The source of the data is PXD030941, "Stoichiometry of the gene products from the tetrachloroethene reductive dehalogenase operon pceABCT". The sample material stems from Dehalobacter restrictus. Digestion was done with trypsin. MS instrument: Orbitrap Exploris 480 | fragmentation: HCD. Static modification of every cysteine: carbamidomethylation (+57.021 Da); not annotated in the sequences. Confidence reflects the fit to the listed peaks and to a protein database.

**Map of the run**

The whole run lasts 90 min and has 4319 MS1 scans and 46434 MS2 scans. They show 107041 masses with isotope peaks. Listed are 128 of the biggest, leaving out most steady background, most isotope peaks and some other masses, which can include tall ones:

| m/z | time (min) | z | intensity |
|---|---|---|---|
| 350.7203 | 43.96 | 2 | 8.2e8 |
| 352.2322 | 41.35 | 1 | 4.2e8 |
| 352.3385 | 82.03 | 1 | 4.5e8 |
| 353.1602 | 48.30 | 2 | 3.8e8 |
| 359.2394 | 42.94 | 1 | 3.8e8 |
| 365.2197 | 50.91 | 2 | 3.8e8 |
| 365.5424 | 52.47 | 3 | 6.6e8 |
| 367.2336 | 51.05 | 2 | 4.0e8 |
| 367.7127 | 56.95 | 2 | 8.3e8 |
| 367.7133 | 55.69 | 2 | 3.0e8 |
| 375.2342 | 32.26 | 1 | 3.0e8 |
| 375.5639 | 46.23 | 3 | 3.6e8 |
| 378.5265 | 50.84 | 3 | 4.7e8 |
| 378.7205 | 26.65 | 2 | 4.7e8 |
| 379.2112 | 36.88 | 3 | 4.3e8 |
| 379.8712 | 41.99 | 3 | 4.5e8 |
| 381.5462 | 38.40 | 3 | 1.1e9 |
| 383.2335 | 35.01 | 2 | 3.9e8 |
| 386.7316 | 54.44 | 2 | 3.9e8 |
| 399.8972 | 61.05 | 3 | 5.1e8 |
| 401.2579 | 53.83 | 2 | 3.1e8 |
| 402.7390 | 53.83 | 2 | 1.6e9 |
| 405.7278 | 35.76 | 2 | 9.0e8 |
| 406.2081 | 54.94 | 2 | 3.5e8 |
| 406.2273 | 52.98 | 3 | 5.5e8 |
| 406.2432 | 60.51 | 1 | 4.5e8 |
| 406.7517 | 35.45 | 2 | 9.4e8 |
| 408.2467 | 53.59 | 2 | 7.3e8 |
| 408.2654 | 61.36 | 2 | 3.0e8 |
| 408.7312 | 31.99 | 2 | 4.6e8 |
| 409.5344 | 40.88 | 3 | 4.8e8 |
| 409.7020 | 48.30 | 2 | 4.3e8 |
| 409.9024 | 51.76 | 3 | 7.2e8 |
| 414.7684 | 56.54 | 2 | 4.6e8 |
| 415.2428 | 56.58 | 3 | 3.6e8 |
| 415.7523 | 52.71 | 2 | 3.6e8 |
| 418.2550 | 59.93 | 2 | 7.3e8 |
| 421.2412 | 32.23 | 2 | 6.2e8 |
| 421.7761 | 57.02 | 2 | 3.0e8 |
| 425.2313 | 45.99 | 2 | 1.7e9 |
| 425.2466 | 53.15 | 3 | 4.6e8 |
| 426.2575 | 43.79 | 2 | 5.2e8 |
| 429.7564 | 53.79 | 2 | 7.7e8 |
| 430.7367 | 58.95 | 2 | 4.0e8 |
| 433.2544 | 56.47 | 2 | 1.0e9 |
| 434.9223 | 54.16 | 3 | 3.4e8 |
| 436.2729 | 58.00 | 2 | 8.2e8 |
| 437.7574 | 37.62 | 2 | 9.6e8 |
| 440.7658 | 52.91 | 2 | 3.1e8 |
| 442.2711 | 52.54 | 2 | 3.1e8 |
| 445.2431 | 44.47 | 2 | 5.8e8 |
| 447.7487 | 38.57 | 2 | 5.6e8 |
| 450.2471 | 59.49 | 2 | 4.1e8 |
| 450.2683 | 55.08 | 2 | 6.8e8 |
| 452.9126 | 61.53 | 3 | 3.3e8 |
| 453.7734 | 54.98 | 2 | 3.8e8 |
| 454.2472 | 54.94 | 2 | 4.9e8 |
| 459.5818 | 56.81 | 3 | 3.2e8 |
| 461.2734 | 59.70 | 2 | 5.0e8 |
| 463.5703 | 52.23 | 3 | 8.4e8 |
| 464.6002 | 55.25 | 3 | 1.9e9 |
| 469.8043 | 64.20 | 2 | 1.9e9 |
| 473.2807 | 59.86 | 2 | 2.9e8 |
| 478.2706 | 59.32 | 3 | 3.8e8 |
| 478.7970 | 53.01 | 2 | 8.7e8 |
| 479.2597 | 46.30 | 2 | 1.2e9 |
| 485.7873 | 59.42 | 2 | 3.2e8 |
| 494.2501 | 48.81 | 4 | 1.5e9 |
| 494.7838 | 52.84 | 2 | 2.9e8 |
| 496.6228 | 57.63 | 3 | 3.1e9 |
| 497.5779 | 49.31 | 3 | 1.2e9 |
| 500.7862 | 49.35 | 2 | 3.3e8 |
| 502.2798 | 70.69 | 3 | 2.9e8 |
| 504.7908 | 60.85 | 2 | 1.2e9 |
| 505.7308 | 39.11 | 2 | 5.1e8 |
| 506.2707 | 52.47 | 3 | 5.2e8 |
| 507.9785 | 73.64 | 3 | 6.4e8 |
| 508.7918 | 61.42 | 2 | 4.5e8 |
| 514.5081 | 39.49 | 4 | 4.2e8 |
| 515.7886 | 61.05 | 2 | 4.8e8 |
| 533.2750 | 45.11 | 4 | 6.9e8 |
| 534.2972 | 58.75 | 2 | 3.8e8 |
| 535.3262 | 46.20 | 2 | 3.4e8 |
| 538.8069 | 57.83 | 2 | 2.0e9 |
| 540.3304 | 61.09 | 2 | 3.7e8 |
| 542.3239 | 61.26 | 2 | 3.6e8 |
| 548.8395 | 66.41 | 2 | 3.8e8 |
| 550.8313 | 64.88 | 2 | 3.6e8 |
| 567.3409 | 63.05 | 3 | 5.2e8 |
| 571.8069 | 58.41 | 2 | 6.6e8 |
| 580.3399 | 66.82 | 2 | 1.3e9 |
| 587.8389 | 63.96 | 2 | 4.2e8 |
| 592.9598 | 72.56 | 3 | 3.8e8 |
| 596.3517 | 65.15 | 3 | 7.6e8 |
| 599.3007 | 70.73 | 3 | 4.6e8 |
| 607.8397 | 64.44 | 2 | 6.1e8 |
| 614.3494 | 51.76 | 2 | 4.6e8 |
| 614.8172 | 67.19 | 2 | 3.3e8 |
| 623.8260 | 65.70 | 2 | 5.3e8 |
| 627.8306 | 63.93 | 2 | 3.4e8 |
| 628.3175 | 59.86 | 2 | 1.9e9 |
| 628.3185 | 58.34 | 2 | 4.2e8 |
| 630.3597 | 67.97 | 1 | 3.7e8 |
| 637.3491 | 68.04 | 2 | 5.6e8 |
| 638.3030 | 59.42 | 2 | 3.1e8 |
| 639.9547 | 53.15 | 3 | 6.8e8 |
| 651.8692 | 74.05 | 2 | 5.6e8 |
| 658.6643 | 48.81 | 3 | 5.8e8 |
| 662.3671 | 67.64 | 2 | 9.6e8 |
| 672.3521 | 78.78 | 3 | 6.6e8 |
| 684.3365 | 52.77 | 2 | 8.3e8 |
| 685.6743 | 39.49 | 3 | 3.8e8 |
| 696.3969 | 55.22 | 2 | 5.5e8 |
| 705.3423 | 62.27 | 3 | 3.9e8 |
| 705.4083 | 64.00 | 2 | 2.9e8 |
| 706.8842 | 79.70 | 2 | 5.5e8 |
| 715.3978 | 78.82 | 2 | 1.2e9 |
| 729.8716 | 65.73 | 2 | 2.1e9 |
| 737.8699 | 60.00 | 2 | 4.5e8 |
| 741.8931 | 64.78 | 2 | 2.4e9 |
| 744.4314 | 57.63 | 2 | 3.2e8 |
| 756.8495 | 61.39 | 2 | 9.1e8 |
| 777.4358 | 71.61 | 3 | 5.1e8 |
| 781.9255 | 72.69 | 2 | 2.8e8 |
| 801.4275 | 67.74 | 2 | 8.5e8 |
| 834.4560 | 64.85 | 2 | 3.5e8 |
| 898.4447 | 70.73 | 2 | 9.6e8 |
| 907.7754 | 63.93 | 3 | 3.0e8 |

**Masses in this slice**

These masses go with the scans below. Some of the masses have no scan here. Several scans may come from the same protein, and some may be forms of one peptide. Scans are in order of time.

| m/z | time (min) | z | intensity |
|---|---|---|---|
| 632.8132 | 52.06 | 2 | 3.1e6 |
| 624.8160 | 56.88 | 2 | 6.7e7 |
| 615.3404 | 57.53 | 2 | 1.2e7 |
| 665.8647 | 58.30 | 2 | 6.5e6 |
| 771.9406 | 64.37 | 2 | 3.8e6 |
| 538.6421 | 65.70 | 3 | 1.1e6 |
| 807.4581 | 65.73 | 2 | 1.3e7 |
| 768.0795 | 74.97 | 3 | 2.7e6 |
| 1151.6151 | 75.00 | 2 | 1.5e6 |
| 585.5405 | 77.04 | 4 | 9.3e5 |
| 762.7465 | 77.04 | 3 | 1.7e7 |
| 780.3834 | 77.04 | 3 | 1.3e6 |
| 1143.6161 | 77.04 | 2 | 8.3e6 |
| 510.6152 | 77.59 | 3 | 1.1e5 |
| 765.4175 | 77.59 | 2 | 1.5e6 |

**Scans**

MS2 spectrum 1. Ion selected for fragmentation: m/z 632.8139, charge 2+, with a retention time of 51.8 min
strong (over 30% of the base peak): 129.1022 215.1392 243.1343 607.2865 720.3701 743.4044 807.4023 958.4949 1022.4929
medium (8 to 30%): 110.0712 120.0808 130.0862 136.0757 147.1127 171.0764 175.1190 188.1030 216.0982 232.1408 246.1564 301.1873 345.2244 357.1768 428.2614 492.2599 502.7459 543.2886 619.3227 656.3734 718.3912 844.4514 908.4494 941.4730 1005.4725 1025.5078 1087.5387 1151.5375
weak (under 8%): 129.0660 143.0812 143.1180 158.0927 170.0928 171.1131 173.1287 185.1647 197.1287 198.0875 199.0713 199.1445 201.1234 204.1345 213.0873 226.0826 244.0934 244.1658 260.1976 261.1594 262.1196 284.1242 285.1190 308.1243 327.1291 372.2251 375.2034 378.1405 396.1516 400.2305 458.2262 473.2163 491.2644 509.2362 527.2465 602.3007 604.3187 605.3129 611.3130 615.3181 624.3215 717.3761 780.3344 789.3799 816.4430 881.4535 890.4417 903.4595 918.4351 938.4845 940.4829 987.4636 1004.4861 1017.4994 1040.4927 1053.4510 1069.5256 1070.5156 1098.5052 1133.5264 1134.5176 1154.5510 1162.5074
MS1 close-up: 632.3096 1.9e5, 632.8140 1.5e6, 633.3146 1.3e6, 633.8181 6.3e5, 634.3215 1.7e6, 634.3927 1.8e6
Proposed peptide: LENTSLDM(+15.99)LGR (prob. 0.99)
Explained peaks:
143.1180	internal-LG-28
158.0927	y1-17
171.1131	internal-LG
173.1287	internal-SL-28
175.1190	y1
188.1030	internal-NT-28
198.0875	internal-NT-18
201.1234	internal-SL
215.1392	a2
216.0982	internal-NT
226.0826	internal-EN-18
232.1408	y2
243.1343	b2
244.0934	internal-EN
345.2244	y3
357.1768	b3
428.2614	y4-64
458.2262	b4
492.2599	y4
502.7459	y9-18^2
527.2465	b5-18
543.2886	y5-64
607.2865	y5
656.3734	y6-64
720.3701	y6
743.4044	y7-64
807.4023	y7
844.4514	y8-64
890.4417	y8-18
908.4494	y8
958.4949	y9-64
1004.4861	y9-18
1005.4725	y9-17
1022.4929	y9
1087.5387	y10-64
1133.5264	y10-18
1134.5176	y10-17
1151.5375	y10

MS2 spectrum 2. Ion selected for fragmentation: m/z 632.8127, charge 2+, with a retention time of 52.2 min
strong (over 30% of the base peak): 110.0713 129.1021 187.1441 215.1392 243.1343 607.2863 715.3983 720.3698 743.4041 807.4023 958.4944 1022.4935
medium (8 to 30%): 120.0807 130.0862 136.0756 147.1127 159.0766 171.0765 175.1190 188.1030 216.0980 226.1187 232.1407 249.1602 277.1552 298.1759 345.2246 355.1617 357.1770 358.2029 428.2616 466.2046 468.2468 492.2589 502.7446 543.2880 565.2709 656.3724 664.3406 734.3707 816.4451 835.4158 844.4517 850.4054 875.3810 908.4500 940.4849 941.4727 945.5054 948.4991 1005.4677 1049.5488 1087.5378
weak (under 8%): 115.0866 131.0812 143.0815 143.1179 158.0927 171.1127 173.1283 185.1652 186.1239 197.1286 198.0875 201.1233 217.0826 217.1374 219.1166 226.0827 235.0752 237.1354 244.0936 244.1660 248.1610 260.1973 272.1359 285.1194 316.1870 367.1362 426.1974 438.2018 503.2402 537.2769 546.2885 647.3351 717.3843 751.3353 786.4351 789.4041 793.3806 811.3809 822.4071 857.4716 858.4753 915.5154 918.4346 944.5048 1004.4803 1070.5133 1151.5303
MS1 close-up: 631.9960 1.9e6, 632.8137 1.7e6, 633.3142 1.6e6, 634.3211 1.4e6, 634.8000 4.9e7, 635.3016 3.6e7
The same precursor as scan 1 and at about the same time. Shared peaks include scan 1's y3, y4, y5, y6, y7, y8, y9 and y10.
Proposed peptide: LENTSLDM(+15.99)LGR (prob. 0.99)
Explained peaks:
158.0927	y1-17
175.1190	y1
215.1392	a2
232.1407	y2
243.1343	b2
345.2246	y3
357.1770	b3
428.2616	y4-64
492.2589	y4
502.7446	y9-18^2
503.2402	y9-17^2
543.2880	y5-64
607.2863	y5
656.3724	y6-64
720.3698	y6
743.4041	y7-64
807.4023	y7
844.4517	y8-64
908.4500	y8
958.4944	y9-64
1004.4803	y9-18
1005.4677	y9-17
1022.4935	y9
1087.5378	y10-64
1151.5303	y10

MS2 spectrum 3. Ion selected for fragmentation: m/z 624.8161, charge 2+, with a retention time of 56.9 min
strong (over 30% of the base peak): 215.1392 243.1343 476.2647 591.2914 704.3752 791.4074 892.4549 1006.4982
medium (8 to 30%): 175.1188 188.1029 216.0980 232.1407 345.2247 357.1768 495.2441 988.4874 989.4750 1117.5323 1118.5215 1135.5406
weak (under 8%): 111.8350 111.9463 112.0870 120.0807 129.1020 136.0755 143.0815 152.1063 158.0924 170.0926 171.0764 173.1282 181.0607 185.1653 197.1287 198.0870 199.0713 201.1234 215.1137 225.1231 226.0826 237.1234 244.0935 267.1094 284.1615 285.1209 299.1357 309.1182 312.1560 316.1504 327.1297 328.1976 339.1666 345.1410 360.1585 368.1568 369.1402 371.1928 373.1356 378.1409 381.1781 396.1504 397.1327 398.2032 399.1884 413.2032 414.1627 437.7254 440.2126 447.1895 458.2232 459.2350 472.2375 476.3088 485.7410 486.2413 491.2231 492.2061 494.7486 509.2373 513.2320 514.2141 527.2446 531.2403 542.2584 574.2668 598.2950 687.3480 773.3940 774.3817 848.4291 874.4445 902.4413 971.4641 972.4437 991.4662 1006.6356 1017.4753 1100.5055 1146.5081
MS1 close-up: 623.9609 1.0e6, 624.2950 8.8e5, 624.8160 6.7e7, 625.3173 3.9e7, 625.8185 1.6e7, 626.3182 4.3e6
Compared with scan 2, this peptide measures about 15.99 Da lighter. The peaks in common include scan 2's b2, b3, y1, y2 and y3. Shifted by that mass: that scan's y4 to 476.2647, y5 to 591.2914, y6 to 704.3752, y7 to 791.4074, y8 to 892.4549.
Proposed peptide: LENTSLDMLGR (prob. 0.99)
Explained peaks:
112.0870	R-17 immonium
158.0924	y1-17
173.1282	internal-SL-28
175.1188	y1
188.1029	internal-NT-28
198.0870	internal-NT-18
201.1234	internal-SL
215.1137	y2-17
215.1392	a2
216.0980	internal-NT
225.1231	b2-18
226.0826	internal-EN-18
232.1407	y2
243.1343	b2
244.0935	internal-EN
316.1504	internal-SLD
327.1297	internal-ENT-18
328.1976	y3-17
339.1666	b3-18
345.1410	internal-ENT
345.2247	y3
357.1768	b3
360.1585	internal-LDM
437.7254	y8-18^2
440.2126	b4-18
447.1895	internal-SLDM
458.2232	b4
459.2350	y4-17
476.2647	y4
494.7486	y9-18^2
495.2441	y9-17^2
527.2446	b5-18
574.2668	y5-17
591.2914	y5
687.3480	y6-17
704.3752	y6
773.3940	y7-18
774.3817	y7-17
791.4074	y7
874.4445	y8-18
892.4549	y8
988.4874	y9-18
989.4750	y9-17
1006.4982	y9
1117.5323	y10-18
1118.5215	y10-17
1135.5406	y10

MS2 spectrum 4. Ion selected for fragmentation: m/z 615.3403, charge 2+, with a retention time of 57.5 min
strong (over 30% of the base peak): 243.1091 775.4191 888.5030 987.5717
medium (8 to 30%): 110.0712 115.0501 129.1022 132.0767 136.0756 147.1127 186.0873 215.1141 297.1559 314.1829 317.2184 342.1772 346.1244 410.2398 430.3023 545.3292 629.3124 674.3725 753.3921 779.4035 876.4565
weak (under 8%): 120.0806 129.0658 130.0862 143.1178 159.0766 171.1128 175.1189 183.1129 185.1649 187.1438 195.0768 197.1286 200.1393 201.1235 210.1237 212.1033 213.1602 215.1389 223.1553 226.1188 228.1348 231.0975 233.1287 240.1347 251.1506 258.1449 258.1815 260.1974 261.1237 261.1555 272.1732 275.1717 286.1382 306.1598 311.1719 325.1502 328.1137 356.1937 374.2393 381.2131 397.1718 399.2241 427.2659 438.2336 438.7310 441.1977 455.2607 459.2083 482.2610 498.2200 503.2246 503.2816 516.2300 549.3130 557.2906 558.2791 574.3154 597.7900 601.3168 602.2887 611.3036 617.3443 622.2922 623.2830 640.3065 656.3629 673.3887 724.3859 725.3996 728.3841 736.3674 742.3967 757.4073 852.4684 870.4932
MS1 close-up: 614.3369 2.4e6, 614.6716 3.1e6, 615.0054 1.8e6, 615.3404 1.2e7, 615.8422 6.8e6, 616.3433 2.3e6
Proposed peptide: GGQVITEDLGLK (prob. 0.99)
Explained peaks:
115.0501	b2
129.1022	y1-18
130.0862	y1-17
143.1178	internal-LG-28
147.1127	y1
171.1128	internal-LG
185.1649	internal-VI-28
186.0873	internal-GQ
187.1438	internal-IT-28
197.1286	internal-IT-18
200.1393	internal-QV-28
213.1602	internal-VI
215.1141	a3
215.1389	internal-IT
228.1348	internal-QV
231.0975	internal-TE
243.1091	b3
260.1974	y2
286.1382	internal-DLG
314.1829	a4
317.2184	y3
325.1502	b4-17
328.1137	internal-TED-18
342.1772	b4
346.1244	internal-TED
399.2241	internal-DLGL
427.2659	a5
430.3023	y4
438.2336	b5-17
455.2607	b5
459.2083	internal-ITED
545.3292	y5
549.3130	y10-18^2
656.3629	y6-18
674.3725	y6
757.4073	y7-18
775.4191	y7
870.4932	y8-18
888.5030	y8
987.5717	y9

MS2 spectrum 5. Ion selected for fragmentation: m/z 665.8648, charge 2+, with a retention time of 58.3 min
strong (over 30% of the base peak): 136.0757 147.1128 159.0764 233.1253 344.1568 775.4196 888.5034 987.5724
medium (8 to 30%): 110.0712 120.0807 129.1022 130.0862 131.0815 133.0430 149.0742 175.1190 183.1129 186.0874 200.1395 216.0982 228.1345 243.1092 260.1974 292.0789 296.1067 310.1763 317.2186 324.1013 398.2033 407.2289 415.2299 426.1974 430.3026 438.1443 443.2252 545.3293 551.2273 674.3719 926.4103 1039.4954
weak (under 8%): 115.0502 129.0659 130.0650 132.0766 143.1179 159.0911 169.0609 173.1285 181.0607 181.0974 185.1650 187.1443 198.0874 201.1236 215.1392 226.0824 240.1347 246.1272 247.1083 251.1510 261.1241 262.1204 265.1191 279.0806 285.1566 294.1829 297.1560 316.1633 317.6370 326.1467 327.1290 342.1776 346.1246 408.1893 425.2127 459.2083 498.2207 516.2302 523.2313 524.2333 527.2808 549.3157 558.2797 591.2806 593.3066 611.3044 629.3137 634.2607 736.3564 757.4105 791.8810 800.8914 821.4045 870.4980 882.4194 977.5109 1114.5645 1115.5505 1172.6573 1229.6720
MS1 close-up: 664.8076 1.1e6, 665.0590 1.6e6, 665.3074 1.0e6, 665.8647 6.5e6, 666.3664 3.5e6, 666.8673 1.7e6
Compared with scan 4, this peptide measures about 101.05 Da heavier. The peaks in common include scan 4's y2, y3, y4, y5, y6, y7, y8 and y9. Shifted by that mass: scan 4's b2 to 216.0982 (b3 here), b3 to 344.1568 (b4 here), b4 to 443.2252 (b5 here).
Proposed peptide: TGGQVITEDLGLK (prob. 0.99)
Explained peaks:
115.0502	internal-GG
129.1022	y1-18
130.0862	y1-17
131.0815	a2
147.1128	y1
159.0764	b2
186.0874	internal-GQ
187.1443	internal-IT-28
198.0874	b3-18
200.1395	internal-QV-28
215.1392	internal-IT
216.0982	b3
228.1345	internal-QV
243.1092	internal-GGQ
260.1974	y2
285.1566	internal-GQV
316.1633	a4
317.2186	y3
326.1467	b4-18
327.1290	b4-17
342.1776	internal-GGQV
344.1568	b4
346.1246	internal-TED
415.2299	a5
425.2127	b5-18
426.1974	b5-17
430.3026	y4
443.2252	b5
459.2083	internal-ITED
545.3293	y5
549.3157	y10-18^2
674.3719	y6
757.4105	y7-18
775.4196	y7
870.4980	y8-18
888.5034	y8
987.5724	y9
1172.6573	y11
1229.6720	y12

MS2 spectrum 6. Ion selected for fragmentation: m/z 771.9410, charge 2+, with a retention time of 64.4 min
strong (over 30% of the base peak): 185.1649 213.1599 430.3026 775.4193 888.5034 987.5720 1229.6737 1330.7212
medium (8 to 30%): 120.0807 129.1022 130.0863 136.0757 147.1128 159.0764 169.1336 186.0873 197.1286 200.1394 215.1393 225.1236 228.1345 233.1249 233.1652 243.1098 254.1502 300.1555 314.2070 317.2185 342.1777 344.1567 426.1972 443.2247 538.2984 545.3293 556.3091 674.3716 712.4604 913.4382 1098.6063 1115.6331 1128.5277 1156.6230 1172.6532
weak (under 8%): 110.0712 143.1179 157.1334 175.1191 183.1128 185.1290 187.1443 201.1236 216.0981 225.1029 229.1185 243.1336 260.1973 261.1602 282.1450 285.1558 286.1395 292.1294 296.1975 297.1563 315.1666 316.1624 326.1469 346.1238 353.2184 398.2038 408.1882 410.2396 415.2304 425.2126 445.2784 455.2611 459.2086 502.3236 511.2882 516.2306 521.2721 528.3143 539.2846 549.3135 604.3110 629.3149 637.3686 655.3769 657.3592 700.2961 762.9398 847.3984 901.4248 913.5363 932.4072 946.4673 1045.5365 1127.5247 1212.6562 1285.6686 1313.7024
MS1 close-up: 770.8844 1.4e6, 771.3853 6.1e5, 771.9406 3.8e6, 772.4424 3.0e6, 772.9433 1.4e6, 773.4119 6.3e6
Relative to scan 5, this peptide measures about 212.15 Da heavier. The peaks in common include that scan's y4, y5, y6, y7, y8, y9, y11 and y12. Moved by the same mass: scan 5's b4 to 556.3091 (b6 here), b5 to 655.3769 (b7 here).
Proposed peptide: VLTGGQVITEDLGLK (prob. 0.99)
Explained peaks:
129.1022	y1-18
130.0863	y1-17
147.1128	y1
159.0764	internal-TG
185.1649	a2
186.0873	internal-GQ
187.1443	internal-LT-28
197.1286	internal-LT-18
200.1394	internal-QV-28
201.1236	internal-DL-28
213.1599	b2
215.1393	internal-LT
216.0981	internal-TGG
228.1345	internal-QV
229.1185	internal-DL
243.1098	internal-GGQ
260.1973	y2
285.1558	internal-GQV
286.1395	internal-DLG
296.1975	b3-18
314.2070	b3
317.2185	y3
342.1777	internal-GGQV
344.1567	internal-TGGQ
346.1238	internal-TED
353.2184	b4-18
410.2396	b5-18
430.3026	y4
459.2086	internal-ITED
528.3143	a6
538.2984	b6-18
539.2846	b6-17
545.3293	y5
549.3135	y10-18^2
556.3091	b6
637.3686	b7-18
655.3769	b7
674.3716	y6
762.9398	parent-18^2
775.4193	y7
888.5034	y8
987.5720	y9
1098.6063	y10-17
1115.6331	y10
1172.6532	y11
1212.6562	y12-17
1229.6737	y12
1313.7024	y13-17
1330.7212	y13

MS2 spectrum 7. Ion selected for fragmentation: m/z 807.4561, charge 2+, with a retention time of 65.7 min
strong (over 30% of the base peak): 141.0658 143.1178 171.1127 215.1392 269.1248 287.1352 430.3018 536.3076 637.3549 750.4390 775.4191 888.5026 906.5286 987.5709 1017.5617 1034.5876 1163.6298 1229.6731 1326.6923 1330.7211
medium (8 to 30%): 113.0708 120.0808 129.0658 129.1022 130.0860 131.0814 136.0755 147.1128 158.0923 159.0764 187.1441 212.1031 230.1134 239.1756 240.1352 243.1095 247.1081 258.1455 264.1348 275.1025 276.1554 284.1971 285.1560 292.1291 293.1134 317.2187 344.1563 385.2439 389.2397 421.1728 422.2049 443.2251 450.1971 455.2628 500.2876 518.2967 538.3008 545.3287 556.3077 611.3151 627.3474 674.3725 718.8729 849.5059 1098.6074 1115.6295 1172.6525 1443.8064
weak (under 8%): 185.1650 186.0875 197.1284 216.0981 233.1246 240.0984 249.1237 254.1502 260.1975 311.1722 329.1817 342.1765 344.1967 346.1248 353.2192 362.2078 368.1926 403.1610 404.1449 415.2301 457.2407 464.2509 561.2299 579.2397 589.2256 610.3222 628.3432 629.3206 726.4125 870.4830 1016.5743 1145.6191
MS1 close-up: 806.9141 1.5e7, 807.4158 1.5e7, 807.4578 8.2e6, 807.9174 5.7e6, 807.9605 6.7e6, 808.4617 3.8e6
Relative to scan 6, the neutral mass is about 71.03 Da heavier. Shared peaks include scan 6's y6, y7, y8, y9, y10, y11, y12 and y13. Shifted by that mass: scan 6's b2 to 284.1971 (b3 here), b3 to 385.2439 (b4 here), b6 to 627.3474 (b7 here), b7 to 726.4125 (b8 here).
Proposed peptide: AVLTGGQVITEDLGLK (prob. 0.99)
Explained peaks:
129.1022	y1-18
130.0860	y1-17
131.0814	internal-TG-28
141.0658	internal-TG-18
143.1178	a2
147.1128	y1
158.0923	internal-GQ-28
159.0764	internal-TG
171.1127	b2
186.0875	internal-GQ
187.1441	internal-LT-28
197.1284	internal-LT-18
215.1392	internal-LT
216.0981	internal-TGG
243.1095	internal-GGQ
260.1975	y2
284.1971	b3
285.1560	internal-GQV
317.2187	y3
329.1817	internal-LTGG
342.1765	internal-GGQV
344.1563	internal-TGGQ
346.1248	internal-TED
385.2439	b4
430.3018	y4
545.3287	y5
610.3222	b7-17
627.3474	b7
674.3725	y6
726.4125	b8
775.4191	y7
888.5026	y8
987.5709	y9
1098.6074	y10-17
1115.6295	y10
1172.6525	y11
1229.6731	y12
1330.7211	y13
1443.8064	y14

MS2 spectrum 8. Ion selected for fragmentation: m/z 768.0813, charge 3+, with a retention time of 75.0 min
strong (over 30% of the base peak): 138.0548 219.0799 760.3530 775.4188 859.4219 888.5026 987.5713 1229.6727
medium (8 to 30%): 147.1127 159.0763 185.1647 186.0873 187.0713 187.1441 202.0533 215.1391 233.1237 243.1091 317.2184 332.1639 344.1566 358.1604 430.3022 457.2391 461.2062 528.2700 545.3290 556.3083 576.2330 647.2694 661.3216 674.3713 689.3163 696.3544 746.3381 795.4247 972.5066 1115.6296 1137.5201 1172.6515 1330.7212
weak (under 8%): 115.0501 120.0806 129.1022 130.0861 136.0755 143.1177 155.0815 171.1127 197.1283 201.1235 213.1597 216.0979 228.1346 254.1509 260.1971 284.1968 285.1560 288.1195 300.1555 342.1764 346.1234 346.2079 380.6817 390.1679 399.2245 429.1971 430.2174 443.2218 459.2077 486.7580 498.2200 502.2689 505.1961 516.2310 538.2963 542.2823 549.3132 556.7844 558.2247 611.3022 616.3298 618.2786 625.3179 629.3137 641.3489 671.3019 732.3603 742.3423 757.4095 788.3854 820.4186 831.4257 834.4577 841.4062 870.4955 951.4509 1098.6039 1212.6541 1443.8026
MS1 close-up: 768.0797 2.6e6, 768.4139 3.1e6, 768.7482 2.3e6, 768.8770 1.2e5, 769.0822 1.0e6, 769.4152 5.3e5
Relative to scan 7, this peptide measures about 688.32 Da heavier. The peaks in common include scan 7's y7, y8, y9, y10, y11, y12, y13 and y14. Shifted by that mass: scan 7's b2 to 859.4219 (b8 here), b3 to 972.5066 (b9 here).
Proposed peptide: AM(+15.99)LEDIAVLTGGQVITEDLGLK (prob. 0.99)
Explained peaks:
115.0501	internal-GG
129.1022	y1-18
130.0861	y1-17
143.1177	internal-AV-28
147.1127	y1
155.0815	b2-64
159.0763	internal-TG
171.1127	internal-AV
185.1647	internal-VL-28
186.0873	internal-GQ
187.1441	internal-LT-28
197.1283	internal-LT-18
213.1597	internal-VL
215.1391	internal-LT
216.0979	internal-TGG
219.0799	b2
228.1346	internal-QV
243.1091	internal-GGQ
260.1971	y2
284.1968	internal-IAV
285.1560	internal-GQV
300.1555	internal-DIA
317.2184	y3
332.1639	b3
342.1764	internal-GGQV
344.1566	internal-TGGQ
346.1234	internal-TED
358.1604	internal-LED
390.1679	internal-M(+15.99)LE
399.2245	internal-DIAV
429.1971	internal-EDIA
430.3022	y4
459.2077	internal-ITED
461.2062	b4
505.1961	internal-M(+15.99)LED
545.3290	y5
549.3132	y10-18^2
558.2247	b5-18
576.2330	b5
625.3179	b6-64
661.3216	a6
671.3019	b6-18
674.3713	y6
689.3163	b6
696.3544	b7-64
732.3603	a7
742.3423	b7-18
757.4095	y7-18
760.3530	b7
775.4188	y7
795.4247	b8-64
831.4257	a8
841.4062	b8-18
859.4219	b8
870.4955	y8-18
888.5026	y8
972.5066	b9
987.5713	y9
1098.6039	y10-17
1115.6296	y10
1172.6515	y11
1212.6541	y12-17
1229.6727	y12
1330.7212	y13
1443.8026	y14

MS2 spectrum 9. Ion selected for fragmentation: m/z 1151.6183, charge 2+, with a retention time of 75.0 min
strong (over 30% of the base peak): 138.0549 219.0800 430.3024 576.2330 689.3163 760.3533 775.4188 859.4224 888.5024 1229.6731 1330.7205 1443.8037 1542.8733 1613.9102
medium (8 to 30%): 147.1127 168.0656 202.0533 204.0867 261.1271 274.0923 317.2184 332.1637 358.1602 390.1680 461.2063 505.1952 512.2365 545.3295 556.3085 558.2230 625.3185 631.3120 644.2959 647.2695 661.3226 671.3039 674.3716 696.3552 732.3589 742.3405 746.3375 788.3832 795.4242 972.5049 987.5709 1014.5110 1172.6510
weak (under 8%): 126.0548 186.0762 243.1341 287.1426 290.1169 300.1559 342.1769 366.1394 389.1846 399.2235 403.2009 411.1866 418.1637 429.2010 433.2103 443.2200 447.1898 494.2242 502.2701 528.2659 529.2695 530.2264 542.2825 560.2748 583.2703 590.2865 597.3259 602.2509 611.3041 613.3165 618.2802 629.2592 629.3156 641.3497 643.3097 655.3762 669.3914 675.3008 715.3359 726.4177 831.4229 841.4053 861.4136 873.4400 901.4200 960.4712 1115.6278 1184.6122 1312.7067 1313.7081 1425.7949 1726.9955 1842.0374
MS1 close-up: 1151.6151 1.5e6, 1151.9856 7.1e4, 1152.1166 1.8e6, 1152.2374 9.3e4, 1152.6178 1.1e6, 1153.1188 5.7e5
Same neutral mass as scan 8, at another charge and at about the same time. Shared peaks include scan 8's y7, y8, y9, y10, y11, y12, y13 and y14.
Proposed peptide: AM(+15.99)LEDIAVLTGGQVITEDLGLK (prob. 0.99)
Explained peaks:
147.1127	y1
219.0800	b2
243.1341	internal-LE
261.1271	internal-M(+15.99)L
300.1559	internal-DIA
317.2184	y3
332.1637	b3
342.1769	internal-GGQV
358.1602	internal-LED
390.1680	internal-M(+15.99)LE
399.2235	internal-DIAV
429.2010	internal-EDIA
430.3024	y4
433.2103	a4
461.2063	b4
505.1952	internal-M(+15.99)LED
512.2365	b5-64
545.3295	y5
558.2230	b5-18
576.2330	b5
625.3185	b6-64
661.3226	a6
671.3039	b6-18
674.3716	y6
689.3163	b6
696.3552	b7-64
732.3589	a7
742.3405	b7-18
760.3533	b7
775.4188	y7
795.4242	b8-64
831.4229	a8
841.4053	b8-18
859.4224	b8
888.5024	y8
972.5049	b9
987.5709	y9
1115.6278	y10
1172.6510	y11
1229.6731	y12
1312.7067	y13-18
1313.7081	y13-18 iso1
1330.7205	y13
1425.7949	y14-18
1443.8037	y14
1542.8733	y15
1613.9102	y16
1726.9955	y17

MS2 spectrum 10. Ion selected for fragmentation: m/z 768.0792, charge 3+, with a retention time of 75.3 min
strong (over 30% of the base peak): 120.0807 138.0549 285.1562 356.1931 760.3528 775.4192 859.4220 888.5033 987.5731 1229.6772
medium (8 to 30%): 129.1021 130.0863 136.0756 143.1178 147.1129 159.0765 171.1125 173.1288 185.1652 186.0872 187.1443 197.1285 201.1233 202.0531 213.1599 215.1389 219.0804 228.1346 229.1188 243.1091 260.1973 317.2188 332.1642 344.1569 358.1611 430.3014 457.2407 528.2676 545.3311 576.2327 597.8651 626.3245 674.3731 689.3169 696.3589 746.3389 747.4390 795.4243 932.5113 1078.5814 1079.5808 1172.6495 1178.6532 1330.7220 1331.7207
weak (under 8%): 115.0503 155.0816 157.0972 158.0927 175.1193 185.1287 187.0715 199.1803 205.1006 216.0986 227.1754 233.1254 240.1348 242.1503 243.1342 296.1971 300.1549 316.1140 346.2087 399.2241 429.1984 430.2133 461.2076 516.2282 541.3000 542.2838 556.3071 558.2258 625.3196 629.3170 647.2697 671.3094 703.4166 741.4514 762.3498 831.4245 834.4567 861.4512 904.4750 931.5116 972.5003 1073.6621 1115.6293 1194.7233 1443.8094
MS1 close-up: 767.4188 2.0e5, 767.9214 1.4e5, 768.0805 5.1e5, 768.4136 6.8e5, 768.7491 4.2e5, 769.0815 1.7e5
The same neutral mass as scan 9, at another charge and at about the same time. Recurring here: scan 9's y7, y8, y9, y10, y11, y12, y13 and y14.
Proposed peptide: AM(+15.99)LEDIAVLTGGQVITEDLGLK (prob. 0.99)
Explained peaks:
115.0503	internal-GG
129.1021	y1-18
130.0863	y1-17
147.1129	y1
155.0816	b2-64
158.0927	internal-GQ-28
159.0765	internal-TG
185.1287	internal-IA
185.1652	internal-VL-28
186.0872	internal-GQ
187.1443	internal-LT-28
197.1285	internal-LT-18
201.1233	internal-DI-28
213.1599	internal-VL
215.1389	internal-LT
216.0986	internal-TGG
219.0804	b2
228.1346	internal-QV
229.1188	internal-DI
243.1091	internal-GGQ
243.1342	internal-LE
260.1973	y2
300.1549	internal-DIA
317.2188	y3
332.1642	b3
344.1569	internal-TGGQ
358.1611	internal-LED
399.2241	internal-DIAV
429.1984	internal-EDIA
430.3014	y4
461.2076	b4
545.3311	y5
558.2258	b5-18
576.2327	b5
625.3196	b6-64
671.3094	b6-18
674.3731	y6
689.3169	b6
696.3589	b7-64
760.3528	b7
775.4192	y7
795.4243	b8-64
831.4245	a8
859.4220	b8
888.5033	y8
972.5003	b9
987.5731	y9
1115.6293	y10
1172.6495	y11
1229.6772	y12
1330.7220	y13
1331.7207	y13 iso1
1443.8094	y14
Probable second peptide in the scan: AVNAVFASIEEALAK, 2+, precursor 766.92. Ions: b2 171.1125, b3 285.1562, b4 356.1931, y9 931.5116, y10 1078.5814

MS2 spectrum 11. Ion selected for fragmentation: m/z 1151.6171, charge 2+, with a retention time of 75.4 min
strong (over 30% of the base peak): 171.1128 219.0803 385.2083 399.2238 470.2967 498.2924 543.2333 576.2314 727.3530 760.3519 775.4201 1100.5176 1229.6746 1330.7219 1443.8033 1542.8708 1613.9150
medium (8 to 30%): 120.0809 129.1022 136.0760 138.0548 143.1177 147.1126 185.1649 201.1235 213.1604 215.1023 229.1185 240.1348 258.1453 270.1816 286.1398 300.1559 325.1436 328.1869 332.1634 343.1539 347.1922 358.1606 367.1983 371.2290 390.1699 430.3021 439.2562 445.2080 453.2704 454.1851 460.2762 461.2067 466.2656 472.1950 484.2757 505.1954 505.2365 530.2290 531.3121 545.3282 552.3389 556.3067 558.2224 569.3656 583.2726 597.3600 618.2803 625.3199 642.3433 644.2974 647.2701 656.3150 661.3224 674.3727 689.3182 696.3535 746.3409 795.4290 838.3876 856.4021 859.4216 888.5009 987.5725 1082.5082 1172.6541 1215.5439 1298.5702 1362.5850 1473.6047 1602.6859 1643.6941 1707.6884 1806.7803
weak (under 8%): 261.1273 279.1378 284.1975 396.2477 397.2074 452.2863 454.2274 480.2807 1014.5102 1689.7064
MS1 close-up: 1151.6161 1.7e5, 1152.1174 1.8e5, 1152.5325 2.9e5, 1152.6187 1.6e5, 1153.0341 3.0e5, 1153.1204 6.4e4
Same precursor as scan 9 and at about the same time. Recurring here: scan 9's y8, y9, y11, y12, y13, y14, y15 and y16.
Proposed peptide: AM(+15.99)LEDIAVLTGGQVITEDLGLK (prob. 0.99)
Explained peaks:
129.1022	y1-18
147.1126	y1
219.0803	b2
284.1975	internal-IAV
286.1398	internal-DLG
300.1559	internal-DIA
332.1634	b3
358.1606	internal-LED
371.2290	internal-VLTG
390.1699	internal-M(+15.99)LE
397.2074	b4-64
399.2238	internal-DIAV
430.3021	y4
461.2067	b4
505.1954	internal-M(+15.99)LED
545.3282	y5
558.2224	b5-18
576.2314	b5
625.3199	b6-64
661.3224	a6
674.3727	y6
689.3182	b6
696.3535	b7-64
760.3519	b7
775.4201	y7
795.4290	b8-64
859.4216	b8
888.5009	y8
987.5725	y9
1172.6541	y11
1229.6746	y12
1330.7219	y13
1443.8033	y14
1542.8708	y15
1613.9150	y16

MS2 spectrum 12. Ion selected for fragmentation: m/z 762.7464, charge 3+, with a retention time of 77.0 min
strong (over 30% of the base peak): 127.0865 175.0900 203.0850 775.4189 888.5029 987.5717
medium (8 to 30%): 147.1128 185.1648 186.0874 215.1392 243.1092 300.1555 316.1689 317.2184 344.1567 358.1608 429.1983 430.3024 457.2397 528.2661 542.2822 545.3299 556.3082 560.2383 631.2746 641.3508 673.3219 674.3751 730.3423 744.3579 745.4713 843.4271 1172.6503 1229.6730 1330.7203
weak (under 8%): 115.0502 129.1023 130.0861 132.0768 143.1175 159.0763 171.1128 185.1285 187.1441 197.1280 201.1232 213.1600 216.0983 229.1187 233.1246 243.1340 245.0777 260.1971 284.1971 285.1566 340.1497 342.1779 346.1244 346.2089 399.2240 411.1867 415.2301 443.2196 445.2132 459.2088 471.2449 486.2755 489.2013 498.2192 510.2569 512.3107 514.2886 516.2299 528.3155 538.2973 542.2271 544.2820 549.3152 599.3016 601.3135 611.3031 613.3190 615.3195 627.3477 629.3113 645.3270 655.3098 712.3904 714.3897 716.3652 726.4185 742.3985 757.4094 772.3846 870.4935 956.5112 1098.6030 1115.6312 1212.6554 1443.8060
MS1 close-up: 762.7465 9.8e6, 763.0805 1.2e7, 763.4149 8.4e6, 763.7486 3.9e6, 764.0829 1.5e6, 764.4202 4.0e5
Compared with scan 10, this peptide measures about 16.00 Da lighter. The peaks in common include that scan's y7, y8, y9, y10, y11, y12, y13 and y14. Shifted by that mass: that scan's b2 to 203.0850, b3 to 316.1689, b4 to 445.2132, b5 to 560.2383, b6 to 673.3219.
Proposed peptide: AMLEDIAVLTGGQVITEDLGLK (prob. 0.99)
Explained peaks:
115.0502	internal-GG
129.1023	y1-18
130.0861	y1-17
143.1175	internal-AV-28
147.1128	y1
159.0763	internal-TG
171.1128	internal-AV
175.0900	a2
185.1285	internal-IA
185.1648	internal-VL-28
186.0874	internal-GQ
187.1441	internal-LT-28
197.1280	internal-LT-18
201.1232	internal-DI-28
203.0850	b2
213.1600	internal-VL
215.1392	internal-LT
216.0983	internal-TGG
229.1187	internal-DI
243.1092	internal-GGQ
243.1340	internal-LE
245.0777	internal-ED
260.1971	y2
284.1971	internal-IAV
285.1566	internal-GQV
300.1555	internal-DIA
316.1689	b3
317.2184	y3
340.1497	internal-LED-18
342.1779	internal-GGQV
344.1567	internal-TGGQ
346.1244	internal-TED
358.1608	internal-LED
399.2240	internal-DIAV
429.1983	internal-EDIA
430.3024	y4
445.2132	b4
459.2088	internal-ITED
471.2449	internal-LEDI
489.2013	internal-MLED
542.2271	b5-18
545.3299	y5
549.3152	y10-18^2
560.2383	b5
645.3270	a6
655.3098	b6-18
673.3219	b6
674.3751	y6
716.3652	a7
744.3579	b7
757.4094	y7-18
775.4189	y7
843.4271	b8
870.4935	y8-18
888.5029	y8
956.5112	b9
987.5717	y9
1098.6030	y10-17
1115.6312	y10
1172.6503	y11
1212.6554	y12-17
1229.6730	y12
1330.7203	y13
1443.8060	y14

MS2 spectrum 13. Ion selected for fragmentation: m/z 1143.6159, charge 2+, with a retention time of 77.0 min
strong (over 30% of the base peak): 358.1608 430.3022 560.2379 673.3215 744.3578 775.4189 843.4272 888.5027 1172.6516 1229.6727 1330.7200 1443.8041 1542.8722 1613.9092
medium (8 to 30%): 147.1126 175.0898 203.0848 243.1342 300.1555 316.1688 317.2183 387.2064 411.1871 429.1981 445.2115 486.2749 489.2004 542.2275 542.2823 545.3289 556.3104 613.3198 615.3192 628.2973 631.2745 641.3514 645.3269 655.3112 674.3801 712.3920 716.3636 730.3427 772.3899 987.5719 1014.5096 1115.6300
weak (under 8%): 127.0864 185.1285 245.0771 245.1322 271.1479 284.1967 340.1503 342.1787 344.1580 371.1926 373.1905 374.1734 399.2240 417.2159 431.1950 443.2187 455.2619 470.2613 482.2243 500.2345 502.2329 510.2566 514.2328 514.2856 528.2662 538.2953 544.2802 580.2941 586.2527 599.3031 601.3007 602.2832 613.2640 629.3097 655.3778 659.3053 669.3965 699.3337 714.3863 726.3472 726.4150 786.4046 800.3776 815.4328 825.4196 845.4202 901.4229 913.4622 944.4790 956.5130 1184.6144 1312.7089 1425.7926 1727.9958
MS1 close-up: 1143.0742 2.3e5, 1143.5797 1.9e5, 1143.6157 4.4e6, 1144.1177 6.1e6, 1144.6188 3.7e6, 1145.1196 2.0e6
Same neutral mass as scan 12, in a different charge state and at about the same time. Recurring here: scan 12's y7, y8, y9, y10, y11, y12, y13 and y14.
Proposed peptide: AMLEDIAVLTGGQVITEDLGLK (prob. 0.99)
Explained peaks:
147.1126	y1
175.0898	a2
185.1285	internal-IA
203.0848	b2
243.1342	internal-LE
245.0771	internal-ED
245.1322	internal-ML
284.1967	internal-IAV
300.1555	internal-DIA
316.1688	b3
317.2183	y3
340.1503	internal-LED-18
342.1787	internal-GGQV
344.1580	internal-TGGQ
358.1608	internal-LED
374.1734	internal-MLE
399.2240	internal-DIAV
417.2159	a4
429.1981	internal-EDIA
430.3022	y4
445.2115	b4
489.2004	internal-MLED
542.2275	b5-18
545.3289	y5
560.2379	b5
645.3269	a6
655.3112	b6-18
673.3215	b6
716.3636	a7
726.3472	b7-18
744.3578	b7
775.4189	y7
815.4328	a8
825.4196	b8-18
843.4272	b8
888.5027	y8
956.5130	b9
987.5719	y9
1115.6300	y10
1172.6516	y11
1229.6727	y12
1312.7089	y13-18
1330.7200	y13
1425.7926	y14-18
1443.8041	y14
1542.8722	y15
1613.9092	y16

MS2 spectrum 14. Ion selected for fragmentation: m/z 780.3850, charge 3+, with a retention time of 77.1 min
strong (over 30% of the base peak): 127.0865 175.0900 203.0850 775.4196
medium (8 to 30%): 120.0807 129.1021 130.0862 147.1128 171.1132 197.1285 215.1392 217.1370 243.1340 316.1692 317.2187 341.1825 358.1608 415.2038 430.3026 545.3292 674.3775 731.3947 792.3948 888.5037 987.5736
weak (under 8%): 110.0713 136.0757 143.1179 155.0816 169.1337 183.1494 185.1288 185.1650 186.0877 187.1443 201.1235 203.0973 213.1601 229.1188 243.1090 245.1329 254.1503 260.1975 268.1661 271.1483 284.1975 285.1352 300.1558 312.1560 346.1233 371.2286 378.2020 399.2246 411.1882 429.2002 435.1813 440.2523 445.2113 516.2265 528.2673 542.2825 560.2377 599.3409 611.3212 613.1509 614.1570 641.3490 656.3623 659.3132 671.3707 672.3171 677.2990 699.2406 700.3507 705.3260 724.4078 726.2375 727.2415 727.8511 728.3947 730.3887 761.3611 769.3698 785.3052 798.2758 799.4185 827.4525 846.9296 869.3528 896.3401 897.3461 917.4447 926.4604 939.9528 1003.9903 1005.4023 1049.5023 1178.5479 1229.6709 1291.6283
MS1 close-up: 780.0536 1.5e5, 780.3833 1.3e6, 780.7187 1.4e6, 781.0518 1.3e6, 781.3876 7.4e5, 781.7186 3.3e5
Relative to scan 12, this peptide measures about 52.92 Da heavier. Recurring here: scan 12's y3, y4, y5, y6, y7, y8, y9 and y12. Shifted by that mass: that scan's b5 to 613.1509, b6 to 726.2375, b8 to 896.3401.
Proposed peptide: AMLEDIAVLTGGQVITEDLGLK with an iron(III) ion in place of three protons (+52.911 Da); the site is not settled (prob. 0.90)
Explained peaks:
129.1021	y1-18
130.0862	y1-17
143.1179	internal-AV-28
147.1128	y1
171.1132	internal-AV
175.0900	a2
185.1288	internal-IA
185.1650	internal-VL-28
186.0877	internal-GQ
187.1443	internal-LT-28
197.1285	internal-LT-18
201.1235	internal-DL-28
203.0850	b2
213.1601	internal-VL
215.1392	internal-LT
217.1370	internal-ML-28
229.1188	internal-DL
243.1090	internal-GGQ
243.1340	internal-LE
245.1329	internal-ML
260.1975	y2
284.1975	internal-IAV
316.1692	b3
317.2187	y3
346.1233	internal-TED
358.1608	internal-EDL
371.2286	internal-VLTG
399.2246	internal-DLGL
430.3026	y4
445.2113	b4
545.3292	y5
613.1509	b5
656.3623	y6-18
674.3775	y6
726.2375	b6
775.4196	y7
888.5037	y8
896.3401	b8
987.5736	y9
1229.6709	y12

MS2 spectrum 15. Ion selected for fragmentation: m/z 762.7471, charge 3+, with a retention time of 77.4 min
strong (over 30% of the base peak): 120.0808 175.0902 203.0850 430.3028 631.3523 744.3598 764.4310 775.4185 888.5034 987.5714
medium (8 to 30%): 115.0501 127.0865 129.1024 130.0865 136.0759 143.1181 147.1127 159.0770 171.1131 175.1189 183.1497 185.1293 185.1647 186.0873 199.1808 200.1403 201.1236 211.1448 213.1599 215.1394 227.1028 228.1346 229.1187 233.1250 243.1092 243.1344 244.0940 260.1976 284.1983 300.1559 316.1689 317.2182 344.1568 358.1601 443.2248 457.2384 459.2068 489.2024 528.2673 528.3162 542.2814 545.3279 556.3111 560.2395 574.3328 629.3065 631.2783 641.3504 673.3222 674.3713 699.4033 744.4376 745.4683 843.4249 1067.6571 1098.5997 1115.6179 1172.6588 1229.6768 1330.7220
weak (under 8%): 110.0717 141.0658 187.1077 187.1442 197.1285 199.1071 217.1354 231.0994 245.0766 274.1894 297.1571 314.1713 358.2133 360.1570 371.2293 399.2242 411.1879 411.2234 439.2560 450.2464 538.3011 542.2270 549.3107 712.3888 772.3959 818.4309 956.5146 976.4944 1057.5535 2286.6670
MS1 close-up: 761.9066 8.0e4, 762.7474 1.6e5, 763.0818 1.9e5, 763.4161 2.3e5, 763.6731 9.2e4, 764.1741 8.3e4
Same precursor as scan 12 and at about the same time. Recurring here: scan 12's y5, y6, y7, y8, y9, y11, y12 and y13.
Proposed peptide: AMLEDIAVLTGGQVITEDLGLK (prob. 0.99)
Explained peaks:
115.0501	internal-GG
129.1024	y1-18
130.0865	y1-17
141.0658	internal-TG-18
143.1181	internal-AV-28
147.1127	y1
159.0770	internal-TG
171.1131	internal-AV
175.0902	a2
185.1293	internal-IA
185.1647	internal-VL-28
186.0873	internal-GQ
187.1442	internal-LT-28
197.1285	internal-LT-18
200.1403	internal-QV-28
201.1236	internal-DI-28
203.0850	b2
213.1599	internal-VL
215.1394	internal-LT
228.1346	internal-QV
229.1187	internal-DI
231.0994	internal-TE
243.1092	internal-GGQ
243.1344	internal-LE
245.0766	internal-ED
260.1976	y2
284.1983	internal-IAV
300.1559	internal-DIA
316.1689	b3
317.2182	y3
344.1568	internal-TGGQ
358.1601	internal-LED
371.2293	internal-VLTG
399.2242	internal-DIAV
430.3028	y4
459.2068	internal-ITED
489.2024	internal-MLED
542.2270	b5-18
545.3279	y5
549.3107	y10-18^2
560.2395	b5
673.3222	b6
674.3713	y6
744.3598	b7
775.4185	y7
843.4249	b8
888.5034	y8
956.5146	b9
987.5714	y9
1057.5535	b10
1098.5997	y10-17
1172.6588	y11
1229.6768	y12
1330.7220	y13
Probable second peptide in the scan: SVQQMLLTAQDLQAAGINTPLILGGAALSR, 4+, precursor 763.42. Ions: y1 175.1189, b2 187.1077, b4 443.2248, y6 574.3328, y7 631.3523, y8 744.4376, y11 1067.6571

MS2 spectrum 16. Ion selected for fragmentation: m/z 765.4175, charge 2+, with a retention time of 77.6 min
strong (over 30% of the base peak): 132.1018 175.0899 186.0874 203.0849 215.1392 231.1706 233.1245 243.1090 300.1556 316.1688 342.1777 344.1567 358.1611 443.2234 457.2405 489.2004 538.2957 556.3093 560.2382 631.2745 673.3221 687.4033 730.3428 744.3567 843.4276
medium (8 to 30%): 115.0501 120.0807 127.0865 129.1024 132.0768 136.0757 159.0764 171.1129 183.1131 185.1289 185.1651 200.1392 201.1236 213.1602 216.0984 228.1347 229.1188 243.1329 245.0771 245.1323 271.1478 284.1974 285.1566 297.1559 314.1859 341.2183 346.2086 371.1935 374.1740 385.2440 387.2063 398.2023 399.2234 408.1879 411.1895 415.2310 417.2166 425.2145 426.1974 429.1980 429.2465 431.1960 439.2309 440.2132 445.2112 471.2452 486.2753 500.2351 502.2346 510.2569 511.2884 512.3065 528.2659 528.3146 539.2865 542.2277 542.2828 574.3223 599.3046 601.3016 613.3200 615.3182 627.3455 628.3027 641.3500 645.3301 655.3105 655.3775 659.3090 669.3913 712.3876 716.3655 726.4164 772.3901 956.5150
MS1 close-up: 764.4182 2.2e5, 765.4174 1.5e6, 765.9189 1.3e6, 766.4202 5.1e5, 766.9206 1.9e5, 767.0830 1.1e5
Relative to scan 13, this peptide measures about 756.40 Da lighter. Recurring here: scan 13's b2, b3, b4, b5, b6, b7, b8 and b9. Shifted by that mass: scan 13's y8 to 132.1018 (y1 here), y9 to 231.1706 (y2 here), y13 to 574.3223 (y6 here), y14 to 687.4033 (y7 here).
Proposed peptide: AMLEDIAVLTGGQVI (prob. 0.99)
Explained peaks:
132.1018	y1
175.0899	a2
203.0849	b2
213.1602	y2-18
216.0984	internal-TGG
231.1706	y2
243.1090	internal-GGQ
284.1974	internal-IAV
285.1566	internal-GQV
300.1556	internal-DIA
316.1688	b3
341.2183	y3-18
342.1777	internal-GGQV
344.1567	internal-TGGQ
358.1611	internal-LED
374.1740	internal-MLE
385.2440	internal-AVLT
399.2234	y4-17
417.2166	a4
429.1980	internal-EDIA
445.2112	b4
471.2452	internal-LEDI
489.2004	internal-MLED
542.2277	b5-18
556.3093	y6-18
560.2382	b5
574.3223	y6
645.3301	a6
655.3105	b6-18
669.3913	y7-18
673.3221	b6
687.4033	y7
716.3655	a7
744.3567	b7
843.4276	b8
956.5150	b9

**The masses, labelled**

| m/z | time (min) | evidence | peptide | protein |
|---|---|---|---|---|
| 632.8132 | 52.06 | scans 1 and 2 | LENTSLDM(+15.99)LGR | groL |
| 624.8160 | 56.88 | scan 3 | LENTSLDMLGR | groL |
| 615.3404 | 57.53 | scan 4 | GGQVITEDLGLK | groL |
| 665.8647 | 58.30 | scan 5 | TGGQVITEDLGLK | groL |
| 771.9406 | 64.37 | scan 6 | VLTGGQVITEDLGLK | groL |
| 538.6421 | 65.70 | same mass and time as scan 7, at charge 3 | AVLTGGQVITEDLGLK | groL |
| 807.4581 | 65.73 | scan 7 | AVLTGGQVITEDLGLK | groL |
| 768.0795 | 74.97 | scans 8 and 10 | AM(+15.99)LEDIAVLTGGQVITEDLGLK | groL |
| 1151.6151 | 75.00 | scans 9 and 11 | AM(+15.99)LEDIAVLTGGQVITEDLGLK | groL |
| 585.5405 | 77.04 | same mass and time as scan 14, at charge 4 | AMLEDIAVLTGGQVITEDLGLK, carrying an iron(III) ion in place of three protons (+52.911 Da) at an undetermined site | groL |
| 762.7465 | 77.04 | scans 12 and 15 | AMLEDIAVLTGGQVITEDLGLK | groL |
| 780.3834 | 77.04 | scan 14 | AMLEDIAVLTGGQVITEDLGLK + an iron(III) ion in place of three protons (+52.911 Da) (site open) | groL |
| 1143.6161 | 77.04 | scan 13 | AMLEDIAVLTGGQVITEDLGLK | groL |
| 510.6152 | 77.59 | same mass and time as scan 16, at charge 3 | AMLEDIAVLTGGQVI | groL |
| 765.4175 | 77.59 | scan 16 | AMLEDIAVLTGGQVI | groL |

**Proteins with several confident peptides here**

- Scans 1, 2, 3, 4, 5, 6, 7, 8, 9, 10, 11, 12, 13, 14, 15 and 16: 7 peptides of Chaperonin GroEL (groL, A0A857DKG4). These scans cover residues 285-317 of its 544 residues.